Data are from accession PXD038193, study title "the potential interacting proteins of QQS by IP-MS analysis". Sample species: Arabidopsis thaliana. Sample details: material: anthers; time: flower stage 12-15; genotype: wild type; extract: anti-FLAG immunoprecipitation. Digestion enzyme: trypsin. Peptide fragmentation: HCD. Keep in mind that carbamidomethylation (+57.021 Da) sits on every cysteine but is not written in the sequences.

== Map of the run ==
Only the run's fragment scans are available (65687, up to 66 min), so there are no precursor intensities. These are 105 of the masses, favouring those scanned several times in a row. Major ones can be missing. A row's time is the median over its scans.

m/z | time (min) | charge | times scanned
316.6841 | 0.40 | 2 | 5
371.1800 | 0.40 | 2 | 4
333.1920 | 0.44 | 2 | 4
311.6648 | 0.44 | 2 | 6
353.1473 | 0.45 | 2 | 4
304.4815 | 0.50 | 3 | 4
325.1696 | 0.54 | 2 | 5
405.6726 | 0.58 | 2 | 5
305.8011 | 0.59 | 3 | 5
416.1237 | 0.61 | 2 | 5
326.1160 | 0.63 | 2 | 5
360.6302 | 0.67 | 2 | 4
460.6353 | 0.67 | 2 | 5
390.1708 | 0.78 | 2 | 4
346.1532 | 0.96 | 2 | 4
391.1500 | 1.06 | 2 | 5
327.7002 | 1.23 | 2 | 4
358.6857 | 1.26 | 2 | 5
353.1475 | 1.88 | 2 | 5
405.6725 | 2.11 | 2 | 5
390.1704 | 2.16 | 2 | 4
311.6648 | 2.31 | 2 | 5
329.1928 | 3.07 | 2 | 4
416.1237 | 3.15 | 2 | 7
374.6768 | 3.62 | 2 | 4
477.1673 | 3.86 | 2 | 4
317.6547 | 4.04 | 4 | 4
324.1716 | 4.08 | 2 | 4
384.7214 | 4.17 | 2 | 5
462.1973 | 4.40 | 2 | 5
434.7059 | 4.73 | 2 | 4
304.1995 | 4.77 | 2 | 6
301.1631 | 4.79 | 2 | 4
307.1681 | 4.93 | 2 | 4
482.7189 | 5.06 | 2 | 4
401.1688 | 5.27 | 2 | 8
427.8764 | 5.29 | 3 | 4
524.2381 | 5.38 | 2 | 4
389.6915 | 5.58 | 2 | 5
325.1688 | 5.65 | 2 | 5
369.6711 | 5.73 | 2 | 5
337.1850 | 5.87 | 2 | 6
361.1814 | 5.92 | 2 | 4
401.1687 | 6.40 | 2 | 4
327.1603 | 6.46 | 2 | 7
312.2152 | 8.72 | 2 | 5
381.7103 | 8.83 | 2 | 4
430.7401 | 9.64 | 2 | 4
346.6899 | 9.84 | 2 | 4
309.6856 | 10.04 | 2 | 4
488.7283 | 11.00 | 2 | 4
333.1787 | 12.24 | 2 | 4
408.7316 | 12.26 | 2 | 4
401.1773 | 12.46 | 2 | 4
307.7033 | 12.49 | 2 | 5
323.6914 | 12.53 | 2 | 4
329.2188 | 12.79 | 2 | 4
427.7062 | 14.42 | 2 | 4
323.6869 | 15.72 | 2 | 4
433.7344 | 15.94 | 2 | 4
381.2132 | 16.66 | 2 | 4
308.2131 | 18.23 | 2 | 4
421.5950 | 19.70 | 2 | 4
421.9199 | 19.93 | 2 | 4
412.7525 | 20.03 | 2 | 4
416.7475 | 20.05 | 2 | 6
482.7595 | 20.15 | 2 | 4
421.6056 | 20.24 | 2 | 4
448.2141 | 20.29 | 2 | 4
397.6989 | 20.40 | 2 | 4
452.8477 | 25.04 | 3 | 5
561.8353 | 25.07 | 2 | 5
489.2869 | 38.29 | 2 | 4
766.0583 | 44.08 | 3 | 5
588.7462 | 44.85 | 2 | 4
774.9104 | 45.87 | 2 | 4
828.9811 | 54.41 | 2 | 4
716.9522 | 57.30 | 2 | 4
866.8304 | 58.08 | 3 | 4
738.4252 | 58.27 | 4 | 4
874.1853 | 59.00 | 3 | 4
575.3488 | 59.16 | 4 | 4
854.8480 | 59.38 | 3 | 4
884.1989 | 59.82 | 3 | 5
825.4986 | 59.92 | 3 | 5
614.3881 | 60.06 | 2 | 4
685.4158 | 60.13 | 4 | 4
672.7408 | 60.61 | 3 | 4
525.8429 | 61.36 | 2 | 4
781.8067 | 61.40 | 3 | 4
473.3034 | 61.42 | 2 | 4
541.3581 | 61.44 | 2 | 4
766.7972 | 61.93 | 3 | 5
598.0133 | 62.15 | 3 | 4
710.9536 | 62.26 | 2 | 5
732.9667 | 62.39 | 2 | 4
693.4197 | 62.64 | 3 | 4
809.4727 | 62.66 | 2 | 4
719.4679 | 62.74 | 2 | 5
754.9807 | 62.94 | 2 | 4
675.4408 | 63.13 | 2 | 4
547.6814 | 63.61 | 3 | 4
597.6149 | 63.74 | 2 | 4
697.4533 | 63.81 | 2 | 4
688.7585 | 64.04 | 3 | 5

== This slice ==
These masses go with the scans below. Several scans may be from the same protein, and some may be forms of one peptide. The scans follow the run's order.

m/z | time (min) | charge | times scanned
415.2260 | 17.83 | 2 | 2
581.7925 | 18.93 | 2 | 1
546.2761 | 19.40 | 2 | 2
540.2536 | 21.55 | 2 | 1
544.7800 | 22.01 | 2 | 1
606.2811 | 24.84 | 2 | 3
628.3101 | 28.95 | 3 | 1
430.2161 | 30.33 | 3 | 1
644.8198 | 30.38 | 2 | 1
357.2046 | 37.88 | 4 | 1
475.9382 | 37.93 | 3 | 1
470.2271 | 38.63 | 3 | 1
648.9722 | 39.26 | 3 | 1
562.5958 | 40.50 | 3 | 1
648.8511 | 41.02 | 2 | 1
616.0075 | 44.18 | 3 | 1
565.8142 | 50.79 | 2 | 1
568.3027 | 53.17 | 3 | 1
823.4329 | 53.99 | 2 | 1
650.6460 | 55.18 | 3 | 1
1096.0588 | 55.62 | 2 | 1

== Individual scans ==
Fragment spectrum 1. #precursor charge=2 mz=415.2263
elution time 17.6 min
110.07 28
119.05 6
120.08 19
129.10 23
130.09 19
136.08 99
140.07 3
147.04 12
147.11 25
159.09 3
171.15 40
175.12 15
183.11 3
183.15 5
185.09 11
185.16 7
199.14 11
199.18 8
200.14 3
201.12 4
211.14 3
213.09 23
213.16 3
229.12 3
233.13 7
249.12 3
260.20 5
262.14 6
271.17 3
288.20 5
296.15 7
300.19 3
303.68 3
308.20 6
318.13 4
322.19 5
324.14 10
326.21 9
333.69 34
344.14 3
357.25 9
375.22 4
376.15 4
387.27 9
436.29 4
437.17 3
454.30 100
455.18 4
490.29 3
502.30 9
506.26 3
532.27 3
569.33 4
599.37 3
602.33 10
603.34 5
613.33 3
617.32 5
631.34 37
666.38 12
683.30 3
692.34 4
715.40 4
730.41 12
Shortlist: {"YPDPPLK": "99%"}
From: Glutathione S-transferase DHAR1, mitochondrial (DHAR1, Q9FWR4)
Identified fragments:
* 147.11 = y1
* 260.20 = y2
* 357.25 = y3
* 454.30 = y4
* 569.33 = y5
* 666.38 = y6
* 333.69 = y6++
* 376.15 = b3
* 129.10 = y1-H2O
* 130.09 = y1-NH3
* 436.29 = y4-H2O
* 233.13 = a2
* 183.15 = internal-PL-CO
* 185.09 = internal-PD-CO
* 211.14 = internal-PL
* 213.09 = internal-PD
* 308.20 = internal-PPL
* 136.08 = imm(Y)

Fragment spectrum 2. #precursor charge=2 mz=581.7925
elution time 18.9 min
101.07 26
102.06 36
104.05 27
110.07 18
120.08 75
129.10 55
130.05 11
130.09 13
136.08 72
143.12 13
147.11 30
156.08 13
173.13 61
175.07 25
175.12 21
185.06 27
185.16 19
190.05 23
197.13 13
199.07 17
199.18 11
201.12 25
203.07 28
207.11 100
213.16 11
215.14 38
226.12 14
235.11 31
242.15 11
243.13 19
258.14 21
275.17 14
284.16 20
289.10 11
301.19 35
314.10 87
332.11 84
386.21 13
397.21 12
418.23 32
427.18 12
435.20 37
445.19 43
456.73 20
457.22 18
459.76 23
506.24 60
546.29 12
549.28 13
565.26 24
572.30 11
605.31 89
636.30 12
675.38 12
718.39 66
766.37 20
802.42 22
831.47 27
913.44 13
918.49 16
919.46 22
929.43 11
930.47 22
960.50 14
Shortlist: {"DSELIVACQK": "99%"}
From: Rhodanese-like domain-containing protein 11, chloroplastic (STR11, Q0WWT7)
Identified fragments:
* 147.11 = y1
* 275.17 = y2
* 435.20 = y3
* 506.24 = y4
* 605.31 = y5
* 718.39 = y6
* 831.47 = y7
* 203.07 = b2
* 332.11 = b3
* 445.19 = b4
* 129.10 = y1-H2O
* 130.09 = y1-NH3
* 258.14 = y2-NH3
* 185.06 = b2-H2O
* 314.10 = b3-H2O
* 427.18 = b4-H2O
* 175.07 = a2
* 101.07 = imm(Q)
* 102.06 = imm(E)

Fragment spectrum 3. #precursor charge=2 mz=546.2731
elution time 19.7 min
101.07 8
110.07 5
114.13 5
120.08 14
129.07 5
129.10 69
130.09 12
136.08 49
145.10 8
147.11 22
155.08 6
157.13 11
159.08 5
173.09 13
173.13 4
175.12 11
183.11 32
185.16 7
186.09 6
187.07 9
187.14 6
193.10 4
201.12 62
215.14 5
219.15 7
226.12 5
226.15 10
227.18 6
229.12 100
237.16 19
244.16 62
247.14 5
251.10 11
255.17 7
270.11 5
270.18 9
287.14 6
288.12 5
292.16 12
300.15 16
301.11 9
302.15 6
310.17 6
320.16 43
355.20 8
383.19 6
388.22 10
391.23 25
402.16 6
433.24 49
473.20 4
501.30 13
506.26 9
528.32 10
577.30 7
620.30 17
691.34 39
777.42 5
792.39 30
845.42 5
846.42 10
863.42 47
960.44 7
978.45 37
Shortlist: {"LDATANDFPK": "99%"}
From: Protein disulfide isomerase-like 1-1 (PDIL1-1, Q9XI01)
Identified fragments:
* 147.11 = y1
* 244.16 = y2
* 391.23 = y3
* 506.26 = y4
* 620.30 = y5
* 691.34 = y6
* 792.39 = y7
* 863.42 = y8
* 978.45 = y9
* 229.12 = b2
* 300.15 = b3
* 129.10 = y1-H2O
* 130.09 = y1-NH3
* 226.15 = y2-H2O
* 845.42 = y8-H2O
* 960.44 = y9-H2O
* 383.19 = b4-H2O
* 201.12 = a2
* 145.10 = internal-AT-CO
* 155.08 = internal-AT-H2O
* 159.08 = internal-DA-CO
* 173.09 = internal-AT
* 186.09 = internal-AN
* 187.07 = internal-DA
* 270.11 = internal-DAT-H2O
* 288.12 = internal-DAT
* 301.11 = internal-AND
* 402.16 = internal-TAND
* 120.08 = imm(F)

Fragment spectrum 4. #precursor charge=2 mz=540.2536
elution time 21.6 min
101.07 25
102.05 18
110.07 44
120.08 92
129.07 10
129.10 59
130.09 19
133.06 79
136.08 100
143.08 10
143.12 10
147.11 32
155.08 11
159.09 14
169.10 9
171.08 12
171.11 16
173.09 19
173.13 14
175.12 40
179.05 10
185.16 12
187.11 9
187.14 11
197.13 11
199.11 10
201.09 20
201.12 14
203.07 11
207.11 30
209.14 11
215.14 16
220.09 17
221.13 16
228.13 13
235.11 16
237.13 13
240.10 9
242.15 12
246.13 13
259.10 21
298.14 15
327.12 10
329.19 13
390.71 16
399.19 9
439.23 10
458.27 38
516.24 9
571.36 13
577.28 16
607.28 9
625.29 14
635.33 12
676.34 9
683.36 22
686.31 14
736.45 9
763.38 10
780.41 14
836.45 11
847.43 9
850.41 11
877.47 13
Shortlist: {"TPAEFASVGSN": "75%"}
From: Glutathione S-transferase DHAR1, mitochondrial (DHAR1, Q9FWR4), if the peptide is right
Identified fragments:
* 133.06 = y1
* 220.09 = y2
* 199.11 = b2
* 399.19 = b4
* 203.07 = y2-NH3
* 259.10 = y3-H2O
* 516.24 = y6-H2O
* 686.31 = b7-H2O
* 171.11 = a2
* 242.15 = a3
* 298.14 = internal-PAE
* 102.05 = imm(E)
* 120.08 = imm(F)

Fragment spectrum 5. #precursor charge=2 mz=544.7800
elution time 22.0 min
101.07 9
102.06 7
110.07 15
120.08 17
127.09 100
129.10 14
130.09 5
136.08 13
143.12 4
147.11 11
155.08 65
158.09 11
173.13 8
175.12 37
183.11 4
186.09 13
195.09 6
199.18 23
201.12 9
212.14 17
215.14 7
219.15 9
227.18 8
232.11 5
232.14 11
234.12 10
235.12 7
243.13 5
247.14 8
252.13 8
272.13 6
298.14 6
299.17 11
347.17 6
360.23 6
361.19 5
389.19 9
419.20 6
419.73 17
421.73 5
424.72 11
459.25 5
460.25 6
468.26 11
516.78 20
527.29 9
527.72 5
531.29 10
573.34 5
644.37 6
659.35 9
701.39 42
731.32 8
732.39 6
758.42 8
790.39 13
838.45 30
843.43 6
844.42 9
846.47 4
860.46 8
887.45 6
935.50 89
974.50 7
Shortlist: {"NAIMGAADAVR": "90%"}
From: Type II inositol polyphosphate 5-phosphatase 15 (IP5P15, Q84W55) (or a close relative)
Identified fragments:
* 175.12 = y1
* 460.25 = y4
* 531.29 = y5
* 659.35 = y7
* 790.39 = y8
* 186.09 = b2
* 299.17 = b3
* 158.09 = a2
Further peaks fit a co-eluting peptide: LSEGQLIDGR (2+), giving b2 201.12, y2 232.14, y3 347.17, y6 701.39, y7 758.42, y8 887.45

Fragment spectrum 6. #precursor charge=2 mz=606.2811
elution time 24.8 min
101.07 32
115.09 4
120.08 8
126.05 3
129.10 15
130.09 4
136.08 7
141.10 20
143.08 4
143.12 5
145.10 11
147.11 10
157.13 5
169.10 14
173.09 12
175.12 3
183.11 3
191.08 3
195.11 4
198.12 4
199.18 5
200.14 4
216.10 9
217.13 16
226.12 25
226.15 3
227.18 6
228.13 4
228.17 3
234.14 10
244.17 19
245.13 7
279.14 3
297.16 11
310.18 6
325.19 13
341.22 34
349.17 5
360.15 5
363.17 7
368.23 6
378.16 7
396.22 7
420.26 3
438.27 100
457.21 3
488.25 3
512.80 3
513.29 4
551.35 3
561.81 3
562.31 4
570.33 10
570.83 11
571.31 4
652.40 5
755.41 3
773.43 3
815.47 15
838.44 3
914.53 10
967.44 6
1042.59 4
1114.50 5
Shortlist: {"PFDEQFVDSK": "85%"}
From: Protein disulfide isomerase-like 1-1 (PDIL1-1, Q9XI01)
Identified fragments:
* 147.11 = y1
* 234.14 = y2
* 349.17 = y3
* 967.44 = y8
* 1114.50 = y9
* 245.13 = b2
* 360.15 = b3
* 129.10 = y1-H2O
* 130.09 = y1-NH3
* 217.13 = a2
* 101.07 = imm(Q)
* 120.08 = imm(F)

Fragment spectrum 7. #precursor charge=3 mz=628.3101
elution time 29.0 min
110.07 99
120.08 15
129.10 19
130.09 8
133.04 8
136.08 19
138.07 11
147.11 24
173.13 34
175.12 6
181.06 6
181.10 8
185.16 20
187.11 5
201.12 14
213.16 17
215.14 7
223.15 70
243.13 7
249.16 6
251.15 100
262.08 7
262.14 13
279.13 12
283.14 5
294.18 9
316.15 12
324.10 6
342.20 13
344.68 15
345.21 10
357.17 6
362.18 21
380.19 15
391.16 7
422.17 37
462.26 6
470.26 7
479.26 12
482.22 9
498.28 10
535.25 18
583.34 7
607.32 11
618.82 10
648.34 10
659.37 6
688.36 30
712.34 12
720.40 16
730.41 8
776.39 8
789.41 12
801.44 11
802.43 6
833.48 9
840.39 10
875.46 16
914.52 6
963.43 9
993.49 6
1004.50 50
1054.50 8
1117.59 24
Shortlist: {"DLHHYDVTITPEVTSR": "90%"}
From: Protein argonaute 1 (AGO1, O04379)
Identified fragments:
* 175.12 = y1
* 462.26 = y4
* 688.36 = y6
* 344.68 = y6++
* 789.41 = y7
* 391.16 = b6++
* 963.43 = b8-H2O
* 482.22 = b8-H2O++
* 201.12 = a2
* 316.15 = internal-DVT
* 110.07 = imm(H)
* 136.08 = imm(Y)
Further peaks fit a co-eluting peptide: HLEVQLLCDK (2+), giving y1 147.11, b2 251.15, y2 262.14, b3 380.19, y3 422.17, b4 479.26, y4 535.25, y5 648.34, y6 776.39, b7 833.48, y7 875.46, y8 1004.50, y9 1117.59

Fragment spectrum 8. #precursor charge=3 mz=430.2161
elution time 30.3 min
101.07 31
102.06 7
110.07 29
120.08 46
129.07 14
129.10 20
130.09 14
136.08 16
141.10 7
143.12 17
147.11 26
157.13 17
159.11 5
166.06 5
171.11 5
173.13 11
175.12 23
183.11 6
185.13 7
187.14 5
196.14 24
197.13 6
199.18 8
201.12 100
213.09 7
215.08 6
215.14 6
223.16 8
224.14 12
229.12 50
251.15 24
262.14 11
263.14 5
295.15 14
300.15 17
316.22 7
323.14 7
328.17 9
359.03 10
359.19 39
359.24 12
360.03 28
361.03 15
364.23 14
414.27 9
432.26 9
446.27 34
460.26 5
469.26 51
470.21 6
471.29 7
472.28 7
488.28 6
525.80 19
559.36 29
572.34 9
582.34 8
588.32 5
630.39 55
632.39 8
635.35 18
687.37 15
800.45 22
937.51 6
Shortlist: {"ANHFFAELPDK": "99%"}
From: Protein argonaute 1 (AGO1, O04379)
Identified fragments:
* 147.11 = y1
* 262.14 = y2
* 359.19 = y3
* 472.28 = y4
* 323.14 = b3
* 470.21 = b4
* 129.10 = y1-H2O
* 130.09 = y1-NH3
* 328.17 = y6-NH3++
* 295.15 = a3
* 102.06 = imm(E)
* 110.07 = imm(H)
* 120.08 = imm(F)

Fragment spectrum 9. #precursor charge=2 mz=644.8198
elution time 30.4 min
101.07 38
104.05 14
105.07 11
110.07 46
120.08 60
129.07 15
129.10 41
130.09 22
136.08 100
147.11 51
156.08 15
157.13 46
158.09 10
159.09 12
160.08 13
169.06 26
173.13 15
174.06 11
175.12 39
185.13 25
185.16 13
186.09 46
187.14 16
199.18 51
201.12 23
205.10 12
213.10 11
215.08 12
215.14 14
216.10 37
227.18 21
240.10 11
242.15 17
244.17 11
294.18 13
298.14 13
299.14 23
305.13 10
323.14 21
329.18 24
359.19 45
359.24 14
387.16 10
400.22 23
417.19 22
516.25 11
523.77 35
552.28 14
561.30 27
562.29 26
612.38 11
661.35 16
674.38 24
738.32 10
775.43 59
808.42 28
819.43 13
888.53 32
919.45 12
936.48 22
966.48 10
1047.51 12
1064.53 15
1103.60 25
The same neutral mass as scan 8, at another charge and at about the same time. Shared peaks include scan 8's b3, y1 and y3.
Shortlist: {"ANHFFAELPDK": "99%"}
From: Protein argonaute 1 (AGO1, O04379)
Identified fragments:
* 147.11 = y1
* 359.19 = y3
* 819.43 = y7
* 966.48 = y8
* 552.28 = y9++
* 186.09 = b2
* 323.14 = b3
* 129.10 = y1-H2O
* 130.09 = y1-NH3
* 169.06 = b2-NH3
* 305.13 = b3-H2O
* 158.09 = a2
* 110.07 = imm(H)
* 120.08 = imm(F)
Further peaks fit a co-eluting peptide: GQSQLTISDIAR (2+), giving y1 175.12, y3 359.24, y5 561.30, y6 674.38, y7 775.43, y10 1103.60

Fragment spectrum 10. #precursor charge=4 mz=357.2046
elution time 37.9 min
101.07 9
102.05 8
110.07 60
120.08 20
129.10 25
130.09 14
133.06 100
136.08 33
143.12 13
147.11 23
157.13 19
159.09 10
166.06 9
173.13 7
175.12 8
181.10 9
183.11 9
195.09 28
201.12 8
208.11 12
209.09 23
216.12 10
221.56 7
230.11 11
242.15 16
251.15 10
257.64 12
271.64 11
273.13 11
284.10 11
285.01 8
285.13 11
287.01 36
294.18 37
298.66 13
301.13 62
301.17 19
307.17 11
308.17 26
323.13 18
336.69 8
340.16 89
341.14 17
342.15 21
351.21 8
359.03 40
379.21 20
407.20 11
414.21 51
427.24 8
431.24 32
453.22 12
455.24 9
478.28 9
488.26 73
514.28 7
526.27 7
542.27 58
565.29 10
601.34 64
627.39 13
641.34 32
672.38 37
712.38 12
Shortlist: {"LYHLQVALGHFK": "99%"}
From: Glutathione S-transferase DHAR1, mitochondrial (DHAR1, Q9FWR4)
Identified fragments:
* 147.11 = y1
* 294.18 = y2
* 431.24 = y3
* 216.12 = y3++
* 488.26 = y4
* 601.34 = y5
* 301.17 = y5++
* 672.38 = y6
* 336.69 = y6++
* 414.21 = b3
* 129.10 = y1-H2O
* 130.09 = y1-NH3
* 242.15 = internal-ALG
* 308.17 = internal-LGH
* 342.15 = internal-GHF
* 379.21 = internal-HLQ
* 455.24 = internal-LGHF
* 478.28 = internal-HLQV
* 542.27 = internal-YHLQ
* 101.07 = imm(Q)
* 110.07 = imm(H)
* 120.08 = imm(F)
* 136.08 = imm(Y)

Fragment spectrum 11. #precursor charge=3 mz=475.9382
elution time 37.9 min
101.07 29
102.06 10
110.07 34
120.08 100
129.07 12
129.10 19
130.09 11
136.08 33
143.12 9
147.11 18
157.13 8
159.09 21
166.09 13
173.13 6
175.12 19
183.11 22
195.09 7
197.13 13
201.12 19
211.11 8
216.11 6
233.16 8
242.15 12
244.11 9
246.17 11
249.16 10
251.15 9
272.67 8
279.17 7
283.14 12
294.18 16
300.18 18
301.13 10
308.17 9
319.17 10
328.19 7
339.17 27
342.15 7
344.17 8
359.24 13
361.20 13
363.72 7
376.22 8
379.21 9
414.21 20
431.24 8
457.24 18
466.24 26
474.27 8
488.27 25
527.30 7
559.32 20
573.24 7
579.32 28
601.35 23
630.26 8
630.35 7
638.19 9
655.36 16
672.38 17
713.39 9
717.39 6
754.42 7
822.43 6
Same neutral mass as scan 10, in a different charge state and at about the same time. The peaks in common include that scan's b3, y1, y2, y3, y4, y5 and y6.
Shortlist: {"LYHLQVALGHFK": "99%"}
From: Glutathione S-transferase DHAR1, mitochondrial (DHAR1, Q9FWR4)
Identified fragments:
* 147.11 = y1
* 294.18 = y2
* 431.24 = y3
* 488.27 = y4
* 601.35 = y5
* 672.38 = y6
* 414.21 = b3
* 527.30 = b4
* 655.36 = b5
* 754.42 = b6
* 129.10 = y1-H2O
* 130.09 = y1-NH3
* 319.17 = b5-H2O++
* 249.16 = a2
* 242.15 = internal-ALG
* 308.17 = internal-LGH
* 342.15 = internal-GHF
* 379.21 = internal-HLQ
* 101.07 = imm(Q)
* 110.07 = imm(H)
* 120.08 = imm(F)
* 136.08 = imm(Y)

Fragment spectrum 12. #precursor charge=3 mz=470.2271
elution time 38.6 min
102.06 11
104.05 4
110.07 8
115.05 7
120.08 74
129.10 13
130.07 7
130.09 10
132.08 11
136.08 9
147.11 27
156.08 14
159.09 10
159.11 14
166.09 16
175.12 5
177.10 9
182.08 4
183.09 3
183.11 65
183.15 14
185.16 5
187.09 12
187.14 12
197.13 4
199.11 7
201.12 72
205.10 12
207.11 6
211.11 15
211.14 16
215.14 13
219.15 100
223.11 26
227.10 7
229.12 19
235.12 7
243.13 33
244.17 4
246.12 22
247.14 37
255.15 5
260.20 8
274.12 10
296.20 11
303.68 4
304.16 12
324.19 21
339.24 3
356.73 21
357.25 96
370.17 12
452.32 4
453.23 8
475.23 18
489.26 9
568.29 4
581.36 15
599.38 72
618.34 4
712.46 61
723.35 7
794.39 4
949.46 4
Shortlist: {"SWSVPESFPHVH": "70%"}
From: Glutathione S-transferase DHAR1, mitochondrial (DHAR1, Q9FWR4), if the peptide is right
Identified fragments:
* 156.08 = y1
* 255.15 = y2
* 489.26 = y4
* 723.35 = y6
* 949.46 = y8
* 475.23 = y8++
* 274.12 = b2
* 246.12 = a2
* 102.06 = imm(E)
* 110.07 = imm(H)
* 120.08 = imm(F)
* 159.09 = imm(W)

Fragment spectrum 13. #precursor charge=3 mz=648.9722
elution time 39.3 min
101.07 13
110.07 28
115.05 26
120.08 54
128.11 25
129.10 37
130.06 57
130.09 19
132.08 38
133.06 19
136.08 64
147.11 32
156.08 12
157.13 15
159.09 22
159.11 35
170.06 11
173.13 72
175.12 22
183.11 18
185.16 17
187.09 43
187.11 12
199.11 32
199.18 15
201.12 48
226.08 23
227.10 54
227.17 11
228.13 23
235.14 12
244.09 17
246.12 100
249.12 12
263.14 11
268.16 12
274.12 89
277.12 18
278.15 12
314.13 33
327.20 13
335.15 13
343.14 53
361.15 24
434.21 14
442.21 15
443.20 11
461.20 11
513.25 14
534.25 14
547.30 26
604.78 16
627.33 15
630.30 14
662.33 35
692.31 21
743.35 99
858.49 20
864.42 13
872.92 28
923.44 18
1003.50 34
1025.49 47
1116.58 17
Shortlist: {"SWSVPESFPHVHNYMK": "99%"}
From: Glutathione S-transferase DHAR1, mitochondrial (DHAR1, Q9FWR4)
Identified fragments:
* 147.11 = y1
* 278.15 = y2
* 692.31 = y5
* 1025.49 = y8
* 513.25 = y8++
* 630.30 = y10++
* 743.35 = y12++
* 274.12 = b2
* 361.15 = b3
* 129.10 = y1-H2O
* 130.09 = y1-NH3
* 343.14 = b3-H2O
* 442.21 = b4-H2O
* 246.12 = a2
* 314.13 = internal-PES
* 461.20 = internal-PESF
* 110.07 = imm(H)
* 120.08 = imm(F)
* 136.08 = imm(Y)
* 159.09 = imm(W)
Further peaks fit a co-eluting peptide: VTTEFNHINNLDLVCR (3+), giving y1 175.12, b2 201.12, y2 335.15, y4 547.30, y5 662.33, y8 1003.50, y9 1116.58

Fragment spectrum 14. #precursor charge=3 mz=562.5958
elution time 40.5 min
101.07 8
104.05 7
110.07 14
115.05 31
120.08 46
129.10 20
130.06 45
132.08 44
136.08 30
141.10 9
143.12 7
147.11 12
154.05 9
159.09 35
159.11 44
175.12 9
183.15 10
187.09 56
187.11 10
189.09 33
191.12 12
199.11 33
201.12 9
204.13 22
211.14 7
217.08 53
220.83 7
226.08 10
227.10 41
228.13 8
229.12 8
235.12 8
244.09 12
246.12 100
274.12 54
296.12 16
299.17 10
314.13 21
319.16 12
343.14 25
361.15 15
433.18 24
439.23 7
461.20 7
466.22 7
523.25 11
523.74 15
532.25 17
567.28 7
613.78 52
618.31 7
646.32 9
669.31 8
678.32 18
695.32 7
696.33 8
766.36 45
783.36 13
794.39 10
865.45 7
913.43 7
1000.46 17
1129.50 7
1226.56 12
Against scan 13, the neutral mass is about 259.13 Da lighter. Recurring here: that scan's b2 and b3. Shifted by that mass, divided by the ion's charge: that scan's y5 to 433.18 (y3 here), y8 to 766.36 (y6 here), y12++ to 613.78 (y10++ here).
Shortlist: {"SWSVPESFPHVHNY": "99%"}
From: Glutathione S-transferase DHAR1, mitochondrial (DHAR1, Q9FWR4)
Identified fragments:
* 296.12 = y2
* 433.18 = y3
* 532.25 = y4
* 669.31 = y5
* 766.36 = y6
* 913.43 = y7
* 1000.46 = y8
* 1129.50 = y9
* 1226.56 = y10
* 613.78 = y10++
* 274.12 = b2
* 361.15 = b3
* 343.14 = b3-H2O
* 246.12 = a2
* 159.11 = internal-SV-CO
* 187.11 = internal-SV
* 189.09 = internal-ES-CO
* 199.11 = internal-PE-CO
* 217.08 = internal-ES
* 227.10 = internal-PE
* 235.12 = internal-PH
* 314.13 = internal-PES
* 461.20 = internal-PESF
* 110.07 = imm(H)
* 120.08 = imm(F)
* 136.08 = imm(Y)
* 159.09 = imm(W)

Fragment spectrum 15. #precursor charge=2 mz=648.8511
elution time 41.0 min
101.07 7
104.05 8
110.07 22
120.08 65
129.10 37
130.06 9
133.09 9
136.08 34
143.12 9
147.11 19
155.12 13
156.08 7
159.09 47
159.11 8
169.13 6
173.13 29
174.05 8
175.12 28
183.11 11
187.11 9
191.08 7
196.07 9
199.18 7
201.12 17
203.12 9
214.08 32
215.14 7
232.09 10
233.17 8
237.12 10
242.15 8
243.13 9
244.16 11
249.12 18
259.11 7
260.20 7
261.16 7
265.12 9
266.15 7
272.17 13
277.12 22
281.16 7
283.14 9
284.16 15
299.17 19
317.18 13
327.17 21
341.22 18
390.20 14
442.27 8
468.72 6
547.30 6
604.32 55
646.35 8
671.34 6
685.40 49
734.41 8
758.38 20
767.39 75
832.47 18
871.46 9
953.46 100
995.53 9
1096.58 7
Shortlist: {"VTTYFPSVNLR": "90%"}
From: Protein MANNAN SYNTHESIS-RELATED 2 (MSR2, Q0WPA5)
Identified fragments:
* 175.12 = y1
* 685.40 = y6
* 832.47 = y7
* 995.53 = y8
* 1096.58 = y9
* 201.12 = b2
* 183.11 = b2-H2O
* 284.16 = b3-H2O
* 173.13 = a2
* 120.08 = imm(F)
* 136.08 = imm(Y)
Further peaks fit a co-eluting peptide: GSSIWYGCVLR (2+), giving b3 232.09, y4 547.30, y5 604.32, y6 767.39, y7 953.46

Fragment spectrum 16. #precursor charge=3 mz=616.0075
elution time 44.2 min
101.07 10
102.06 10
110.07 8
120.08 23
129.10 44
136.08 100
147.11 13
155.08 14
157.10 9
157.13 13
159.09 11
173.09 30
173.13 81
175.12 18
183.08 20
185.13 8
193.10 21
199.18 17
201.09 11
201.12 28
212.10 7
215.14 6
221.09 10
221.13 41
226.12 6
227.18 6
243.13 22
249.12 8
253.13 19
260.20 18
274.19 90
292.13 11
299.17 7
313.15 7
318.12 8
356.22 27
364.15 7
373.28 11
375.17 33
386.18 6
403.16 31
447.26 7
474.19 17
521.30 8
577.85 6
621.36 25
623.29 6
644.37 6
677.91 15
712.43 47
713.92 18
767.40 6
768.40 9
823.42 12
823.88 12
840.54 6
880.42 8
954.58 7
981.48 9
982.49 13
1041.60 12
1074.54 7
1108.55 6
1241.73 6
Shortlist: {"EAGYAISLSNKPLLDVR": "99%"}
From: Rhodanese-like domain-containing protein 11, chloroplastic (STR11, Q0WWT7)
Identified fragments:
* 175.12 = y1
* 274.19 = y2
* 712.43 = y6
* 840.54 = y7
* 954.58 = y8
* 1041.60 = y9
* 521.30 = y9++
* 577.85 = y10++
* 1241.73 = y11
* 621.36 = y11++
* 677.91 = y12++
* 201.09 = b2
* 183.08 = b2-H2O
* 403.16 = b4-H2O
* 474.19 = b5-H2O
* 102.06 = a1
* 173.09 = a2
* 157.13 = internal-AI-CO
* 173.13 = internal-IS-CO
* 185.13 = internal-AI
* 193.10 = internal-GY-CO
* 199.18 = internal-LL-CO
* 201.12 = internal-IS
* 221.09 = internal-GY
* 227.18 = internal-LL
* 292.13 = internal-AGY
* 136.08 = imm(Y)

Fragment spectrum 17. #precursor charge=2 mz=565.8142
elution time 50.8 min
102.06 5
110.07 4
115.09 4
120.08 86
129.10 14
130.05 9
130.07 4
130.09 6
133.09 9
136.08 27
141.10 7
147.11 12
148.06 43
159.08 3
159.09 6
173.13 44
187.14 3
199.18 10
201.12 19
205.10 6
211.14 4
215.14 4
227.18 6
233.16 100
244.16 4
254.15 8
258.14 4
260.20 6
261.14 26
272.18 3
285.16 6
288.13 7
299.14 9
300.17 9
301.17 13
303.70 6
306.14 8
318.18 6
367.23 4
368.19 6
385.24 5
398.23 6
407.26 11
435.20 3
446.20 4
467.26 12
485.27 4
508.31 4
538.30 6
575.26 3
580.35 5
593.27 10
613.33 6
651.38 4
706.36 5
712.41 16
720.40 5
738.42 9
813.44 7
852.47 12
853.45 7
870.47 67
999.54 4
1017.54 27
Shortlist: {"IFGTFGTFLK": "99%"}
From: Glutathione S-transferase DHAR1, mitochondrial (DHAR1, Q9FWR4)
Identified fragments:
* 147.11 = y1
* 260.20 = y2
* 407.26 = y3
* 508.31 = y4
* 712.41 = y6
* 813.44 = y7
* 870.47 = y8
* 1017.54 = y9
* 318.18 = b3
* 129.10 = y1-H2O
* 130.09 = y1-NH3
* 852.47 = y8-H2O
* 853.45 = y8-NH3
* 999.54 = y9-H2O
* 300.17 = b3-H2O
* 706.36 = b7-H2O
* 233.16 = a2
* 159.08 = internal-GT
* 205.10 = internal-FG
* 288.13 = internal-FGT-H2O
* 306.14 = internal-FGT
* 120.08 = imm(F)

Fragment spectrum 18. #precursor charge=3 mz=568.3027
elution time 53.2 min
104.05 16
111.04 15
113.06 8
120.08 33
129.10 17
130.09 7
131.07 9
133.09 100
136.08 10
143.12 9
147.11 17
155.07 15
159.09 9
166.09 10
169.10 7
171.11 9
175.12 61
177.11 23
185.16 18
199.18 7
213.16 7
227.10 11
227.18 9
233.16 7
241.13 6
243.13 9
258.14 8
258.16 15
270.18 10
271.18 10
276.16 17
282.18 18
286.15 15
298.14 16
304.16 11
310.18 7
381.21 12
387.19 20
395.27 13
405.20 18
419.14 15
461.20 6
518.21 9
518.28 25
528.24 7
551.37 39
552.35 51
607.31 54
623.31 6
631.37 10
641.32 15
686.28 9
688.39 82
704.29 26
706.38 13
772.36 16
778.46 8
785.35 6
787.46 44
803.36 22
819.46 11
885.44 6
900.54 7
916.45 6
Shortlist: {"WVTDSDVIVGILEEK": "99%"}
From: Glutathione S-transferase DHAR1, mitochondrial (DHAR1, Q9FWR4)
Identified fragments:
* 147.11 = y1
* 276.16 = y2
* 405.20 = y3
* 518.28 = y4
* 688.39 = y6
* 787.46 = y7
* 900.54 = y8
* 286.15 = b2
* 704.29 = b6
* 803.36 = b7
* 916.45 = b8
* 129.10 = y1-H2O
* 130.09 = y1-NH3
* 258.14 = y2-H2O
* 387.19 = y3-H2O
* 686.28 = b6-H2O
* 785.35 = b7-H2O
* 258.16 = a2
* 270.18 = internal-IVG
* 419.14 = internal-TDSD
* 159.09 = imm(W)

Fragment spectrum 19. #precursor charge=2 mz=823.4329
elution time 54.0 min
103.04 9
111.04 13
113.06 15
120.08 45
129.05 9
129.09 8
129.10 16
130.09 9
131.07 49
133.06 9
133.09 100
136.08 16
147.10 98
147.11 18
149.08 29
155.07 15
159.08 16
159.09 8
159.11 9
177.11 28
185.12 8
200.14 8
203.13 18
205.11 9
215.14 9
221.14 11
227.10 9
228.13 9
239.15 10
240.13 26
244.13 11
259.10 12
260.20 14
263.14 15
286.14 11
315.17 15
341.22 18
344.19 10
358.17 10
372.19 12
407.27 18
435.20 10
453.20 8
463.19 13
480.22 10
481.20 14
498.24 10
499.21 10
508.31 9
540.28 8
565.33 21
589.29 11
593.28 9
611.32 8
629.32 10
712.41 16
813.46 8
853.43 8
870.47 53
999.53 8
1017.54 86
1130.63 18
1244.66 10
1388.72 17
Compared with scan 17, the neutral mass is about 515.24 Da heavier. The peaks in common include scan 17's y1, y2, y3, y4, y6, y7, y8 and y9.
Shortlist: {"ASVGSNIFGTFGTFLK": "99%"}
From: Glutathione S-transferase DHAR1, mitochondrial (DHAR1, Q9FWR4)
Identified fragments:
* 147.11 = y1
* 260.20 = y2
* 407.27 = y3
* 508.31 = y4
* 565.33 = y5
* 712.41 = y6
* 813.46 = y7
* 870.47 = y8
* 1017.54 = y9
* 1130.63 = y10
* 1244.66 = y11
* 1388.72 = y13
* 159.08 = b2
* 315.17 = b4
* 629.32 = b7
* 129.10 = y1-H2O
* 130.09 = y1-NH3
* 999.53 = y9-H2O
* 240.13 = b3-H2O
* 499.21 = b6-NH3
* 611.32 = b7-H2O
* 244.13 = internal-SVG
* 259.10 = internal-GSN
* 358.17 = internal-VGSN
* 372.19 = internal-GSNI
* 120.08 = imm(F)

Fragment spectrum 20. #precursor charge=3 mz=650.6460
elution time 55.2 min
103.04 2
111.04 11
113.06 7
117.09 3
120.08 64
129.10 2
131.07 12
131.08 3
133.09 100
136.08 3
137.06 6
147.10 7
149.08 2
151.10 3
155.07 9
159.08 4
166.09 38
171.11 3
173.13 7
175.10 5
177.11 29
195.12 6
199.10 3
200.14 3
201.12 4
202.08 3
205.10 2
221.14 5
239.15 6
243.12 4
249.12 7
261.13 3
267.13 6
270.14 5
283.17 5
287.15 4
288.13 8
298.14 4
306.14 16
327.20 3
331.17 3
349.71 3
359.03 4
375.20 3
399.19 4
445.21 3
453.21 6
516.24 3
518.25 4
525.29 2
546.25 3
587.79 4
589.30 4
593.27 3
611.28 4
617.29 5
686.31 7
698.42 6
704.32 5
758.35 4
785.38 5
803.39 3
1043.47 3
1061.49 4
Shortlist: {"TPAEFASVGSNIFGTFGTF": "99%"}
From: Glutathione S-transferase DHAR1, mitochondrial (DHAR1, Q9FWR4)
Identified fragments:
* 166.09 = y1
* 267.13 = y2
* 270.14 = b3
* 399.19 = b4
* 546.25 = b5
* 617.29 = b6
* 803.39 = b8
* 1061.49 = b11
* 249.12 = y2-H2O
* 306.14 = y3-H2O
* 453.21 = y4-H2O
* 611.28 = y6-H2O
* 758.35 = y7-H2O
* 686.31 = b7-H2O
* 785.38 = b8-H2O
* 1043.47 = b11-H2O
* 171.11 = a2
* 298.14 = internal-PAE
* 375.20 = internal-NIF
* 445.21 = internal-PAEF
* 516.24 = internal-PAEFA
* 120.08 = imm(F)

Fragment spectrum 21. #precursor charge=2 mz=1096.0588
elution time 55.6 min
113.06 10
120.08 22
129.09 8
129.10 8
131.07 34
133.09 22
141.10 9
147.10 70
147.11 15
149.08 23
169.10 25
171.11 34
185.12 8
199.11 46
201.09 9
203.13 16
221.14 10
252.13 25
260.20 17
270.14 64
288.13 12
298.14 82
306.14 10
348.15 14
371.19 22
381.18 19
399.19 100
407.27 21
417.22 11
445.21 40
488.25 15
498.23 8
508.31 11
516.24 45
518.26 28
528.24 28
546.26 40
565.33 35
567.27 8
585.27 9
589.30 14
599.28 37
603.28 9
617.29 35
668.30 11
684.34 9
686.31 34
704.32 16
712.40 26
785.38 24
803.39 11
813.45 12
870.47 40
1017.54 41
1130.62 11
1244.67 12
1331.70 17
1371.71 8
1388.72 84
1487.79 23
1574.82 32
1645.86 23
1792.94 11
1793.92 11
Compared with scan 20, the neutral mass is about 241.19 Da heavier. Recurring here: that scan's b3, b4, b5, b6 and b8. Moved by the same mass: that scan's y1 to 407.27 (y3 here), y2 to 508.31 (y4 here).
Shortlist: {"TPAEFASVGSNIFGTFGTFLK": "99%"}
From: Glutathione S-transferase DHAR1, mitochondrial (DHAR1, Q9FWR4)
Identified fragments:
* 147.11 = y1
* 260.20 = y2
* 407.27 = y3
* 508.31 = y4
* 565.33 = y5
* 712.40 = y6
* 813.45 = y7
* 870.47 = y8
* 1017.54 = y9
* 1130.62 = y10
* 1244.67 = y11
* 1331.70 = y12
* 1388.72 = y13
* 1487.79 = y14
* 1574.82 = y15
* 1645.86 = y16
* 199.11 = b2
* 270.14 = b3
* 399.19 = b4
* 546.26 = b5
* 617.29 = b6
* 704.32 = b7
* 803.39 = b8
* 129.10 = y1-H2O
* 252.13 = b3-H2O
* 381.18 = b4-H2O
* 528.24 = b5-H2O
* 599.28 = b6-H2O
* 686.31 = b7-H2O
* 785.38 = b8-H2O
* 171.11 = a2
* 371.19 = a4
* 518.26 = a5
* 589.30 = a6
* 141.10 = internal-PA-CO
* 169.10 = internal-PA
* 201.09 = internal-AE
* 288.13 = internal-FAS-H2O
* 298.14 = internal-PAE
* 306.14 = internal-FAS
* 348.15 = internal-AEF
* 445.21 = internal-PAEF
* 516.24 = internal-PAEFA
* 603.28 = internal-PAEFAS
* 120.08 = imm(F)

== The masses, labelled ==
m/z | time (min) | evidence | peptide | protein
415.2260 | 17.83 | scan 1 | YPDPPLK | DHAR1
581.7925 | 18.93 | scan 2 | DSELIVACQK | STR11
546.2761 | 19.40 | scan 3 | LDATANDFPK | PDIL1-1
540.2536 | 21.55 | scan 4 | TPAEFASVGSN (uncertain) | DHAR1, if the peptide is right
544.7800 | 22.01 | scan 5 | NAIMGAADAVR | IP5P15 (or a close relative)
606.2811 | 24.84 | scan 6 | PFDEQFVDSK | PDIL1-1
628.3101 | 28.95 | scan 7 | DLHHYDVTITPEVTSR | AGO1
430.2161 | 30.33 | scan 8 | ANHFFAELPDK | AGO1
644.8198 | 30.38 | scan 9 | ANHFFAELPDK | AGO1
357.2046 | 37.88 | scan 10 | LYHLQVALGHFK | DHAR1
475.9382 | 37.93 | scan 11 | LYHLQVALGHFK | DHAR1
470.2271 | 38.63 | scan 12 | SWSVPESFPHVH (uncertain) | DHAR1, if the peptide is right
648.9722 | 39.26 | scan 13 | SWSVPESFPHVHNYMK | DHAR1
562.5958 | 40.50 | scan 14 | SWSVPESFPHVHNY | DHAR1
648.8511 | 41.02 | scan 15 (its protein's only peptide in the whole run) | VTTYFPSVNLR | MSR2 (rests on one peptide)
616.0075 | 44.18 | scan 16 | EAGYAISLSNKPLLDVR | STR11
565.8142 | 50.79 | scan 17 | IFGTFGTFLK | DHAR1
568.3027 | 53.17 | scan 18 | WVTDSDVIVGILEEK | DHAR1
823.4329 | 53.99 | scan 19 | ASVGSNIFGTFGTFLK | DHAR1
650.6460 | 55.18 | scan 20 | TPAEFASVGSNIFGTFGTF | DHAR1
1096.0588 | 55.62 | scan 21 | TPAEFASVGSNIFGTFGTFLK | DHAR1

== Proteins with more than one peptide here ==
- Scans 1, 10, 11, 13, 14, 17, 18, 19, 20 and 21: 9 peptides of Glutathione S-transferase DHAR1, mitochondrial (DHAR1, Q9FWR4). These scans cover residues 69-111 and 158-185 of its 213 residues. Scans 4 and 12 may belong here too.
- Scans 2 and 16: 2 peptides of Rhodanese-like domain-containing protein 11, chloroplastic (STR11, Q0WWT7). These scans cover residues 95-111 and 177-186 of its 292 residues.
- Scans 3 and 6: 2 peptides of Protein disulfide isomerase-like 1-1 (PDIL1-1, Q9XI01). These scans cover residues 218-227 and 432-441 of its 501 residues.
- Scans 7, 8 and 9: 2 peptides of Protein argonaute 1 (AGO1, O04379). These scans cover residues 196-222 of its 1048 residues.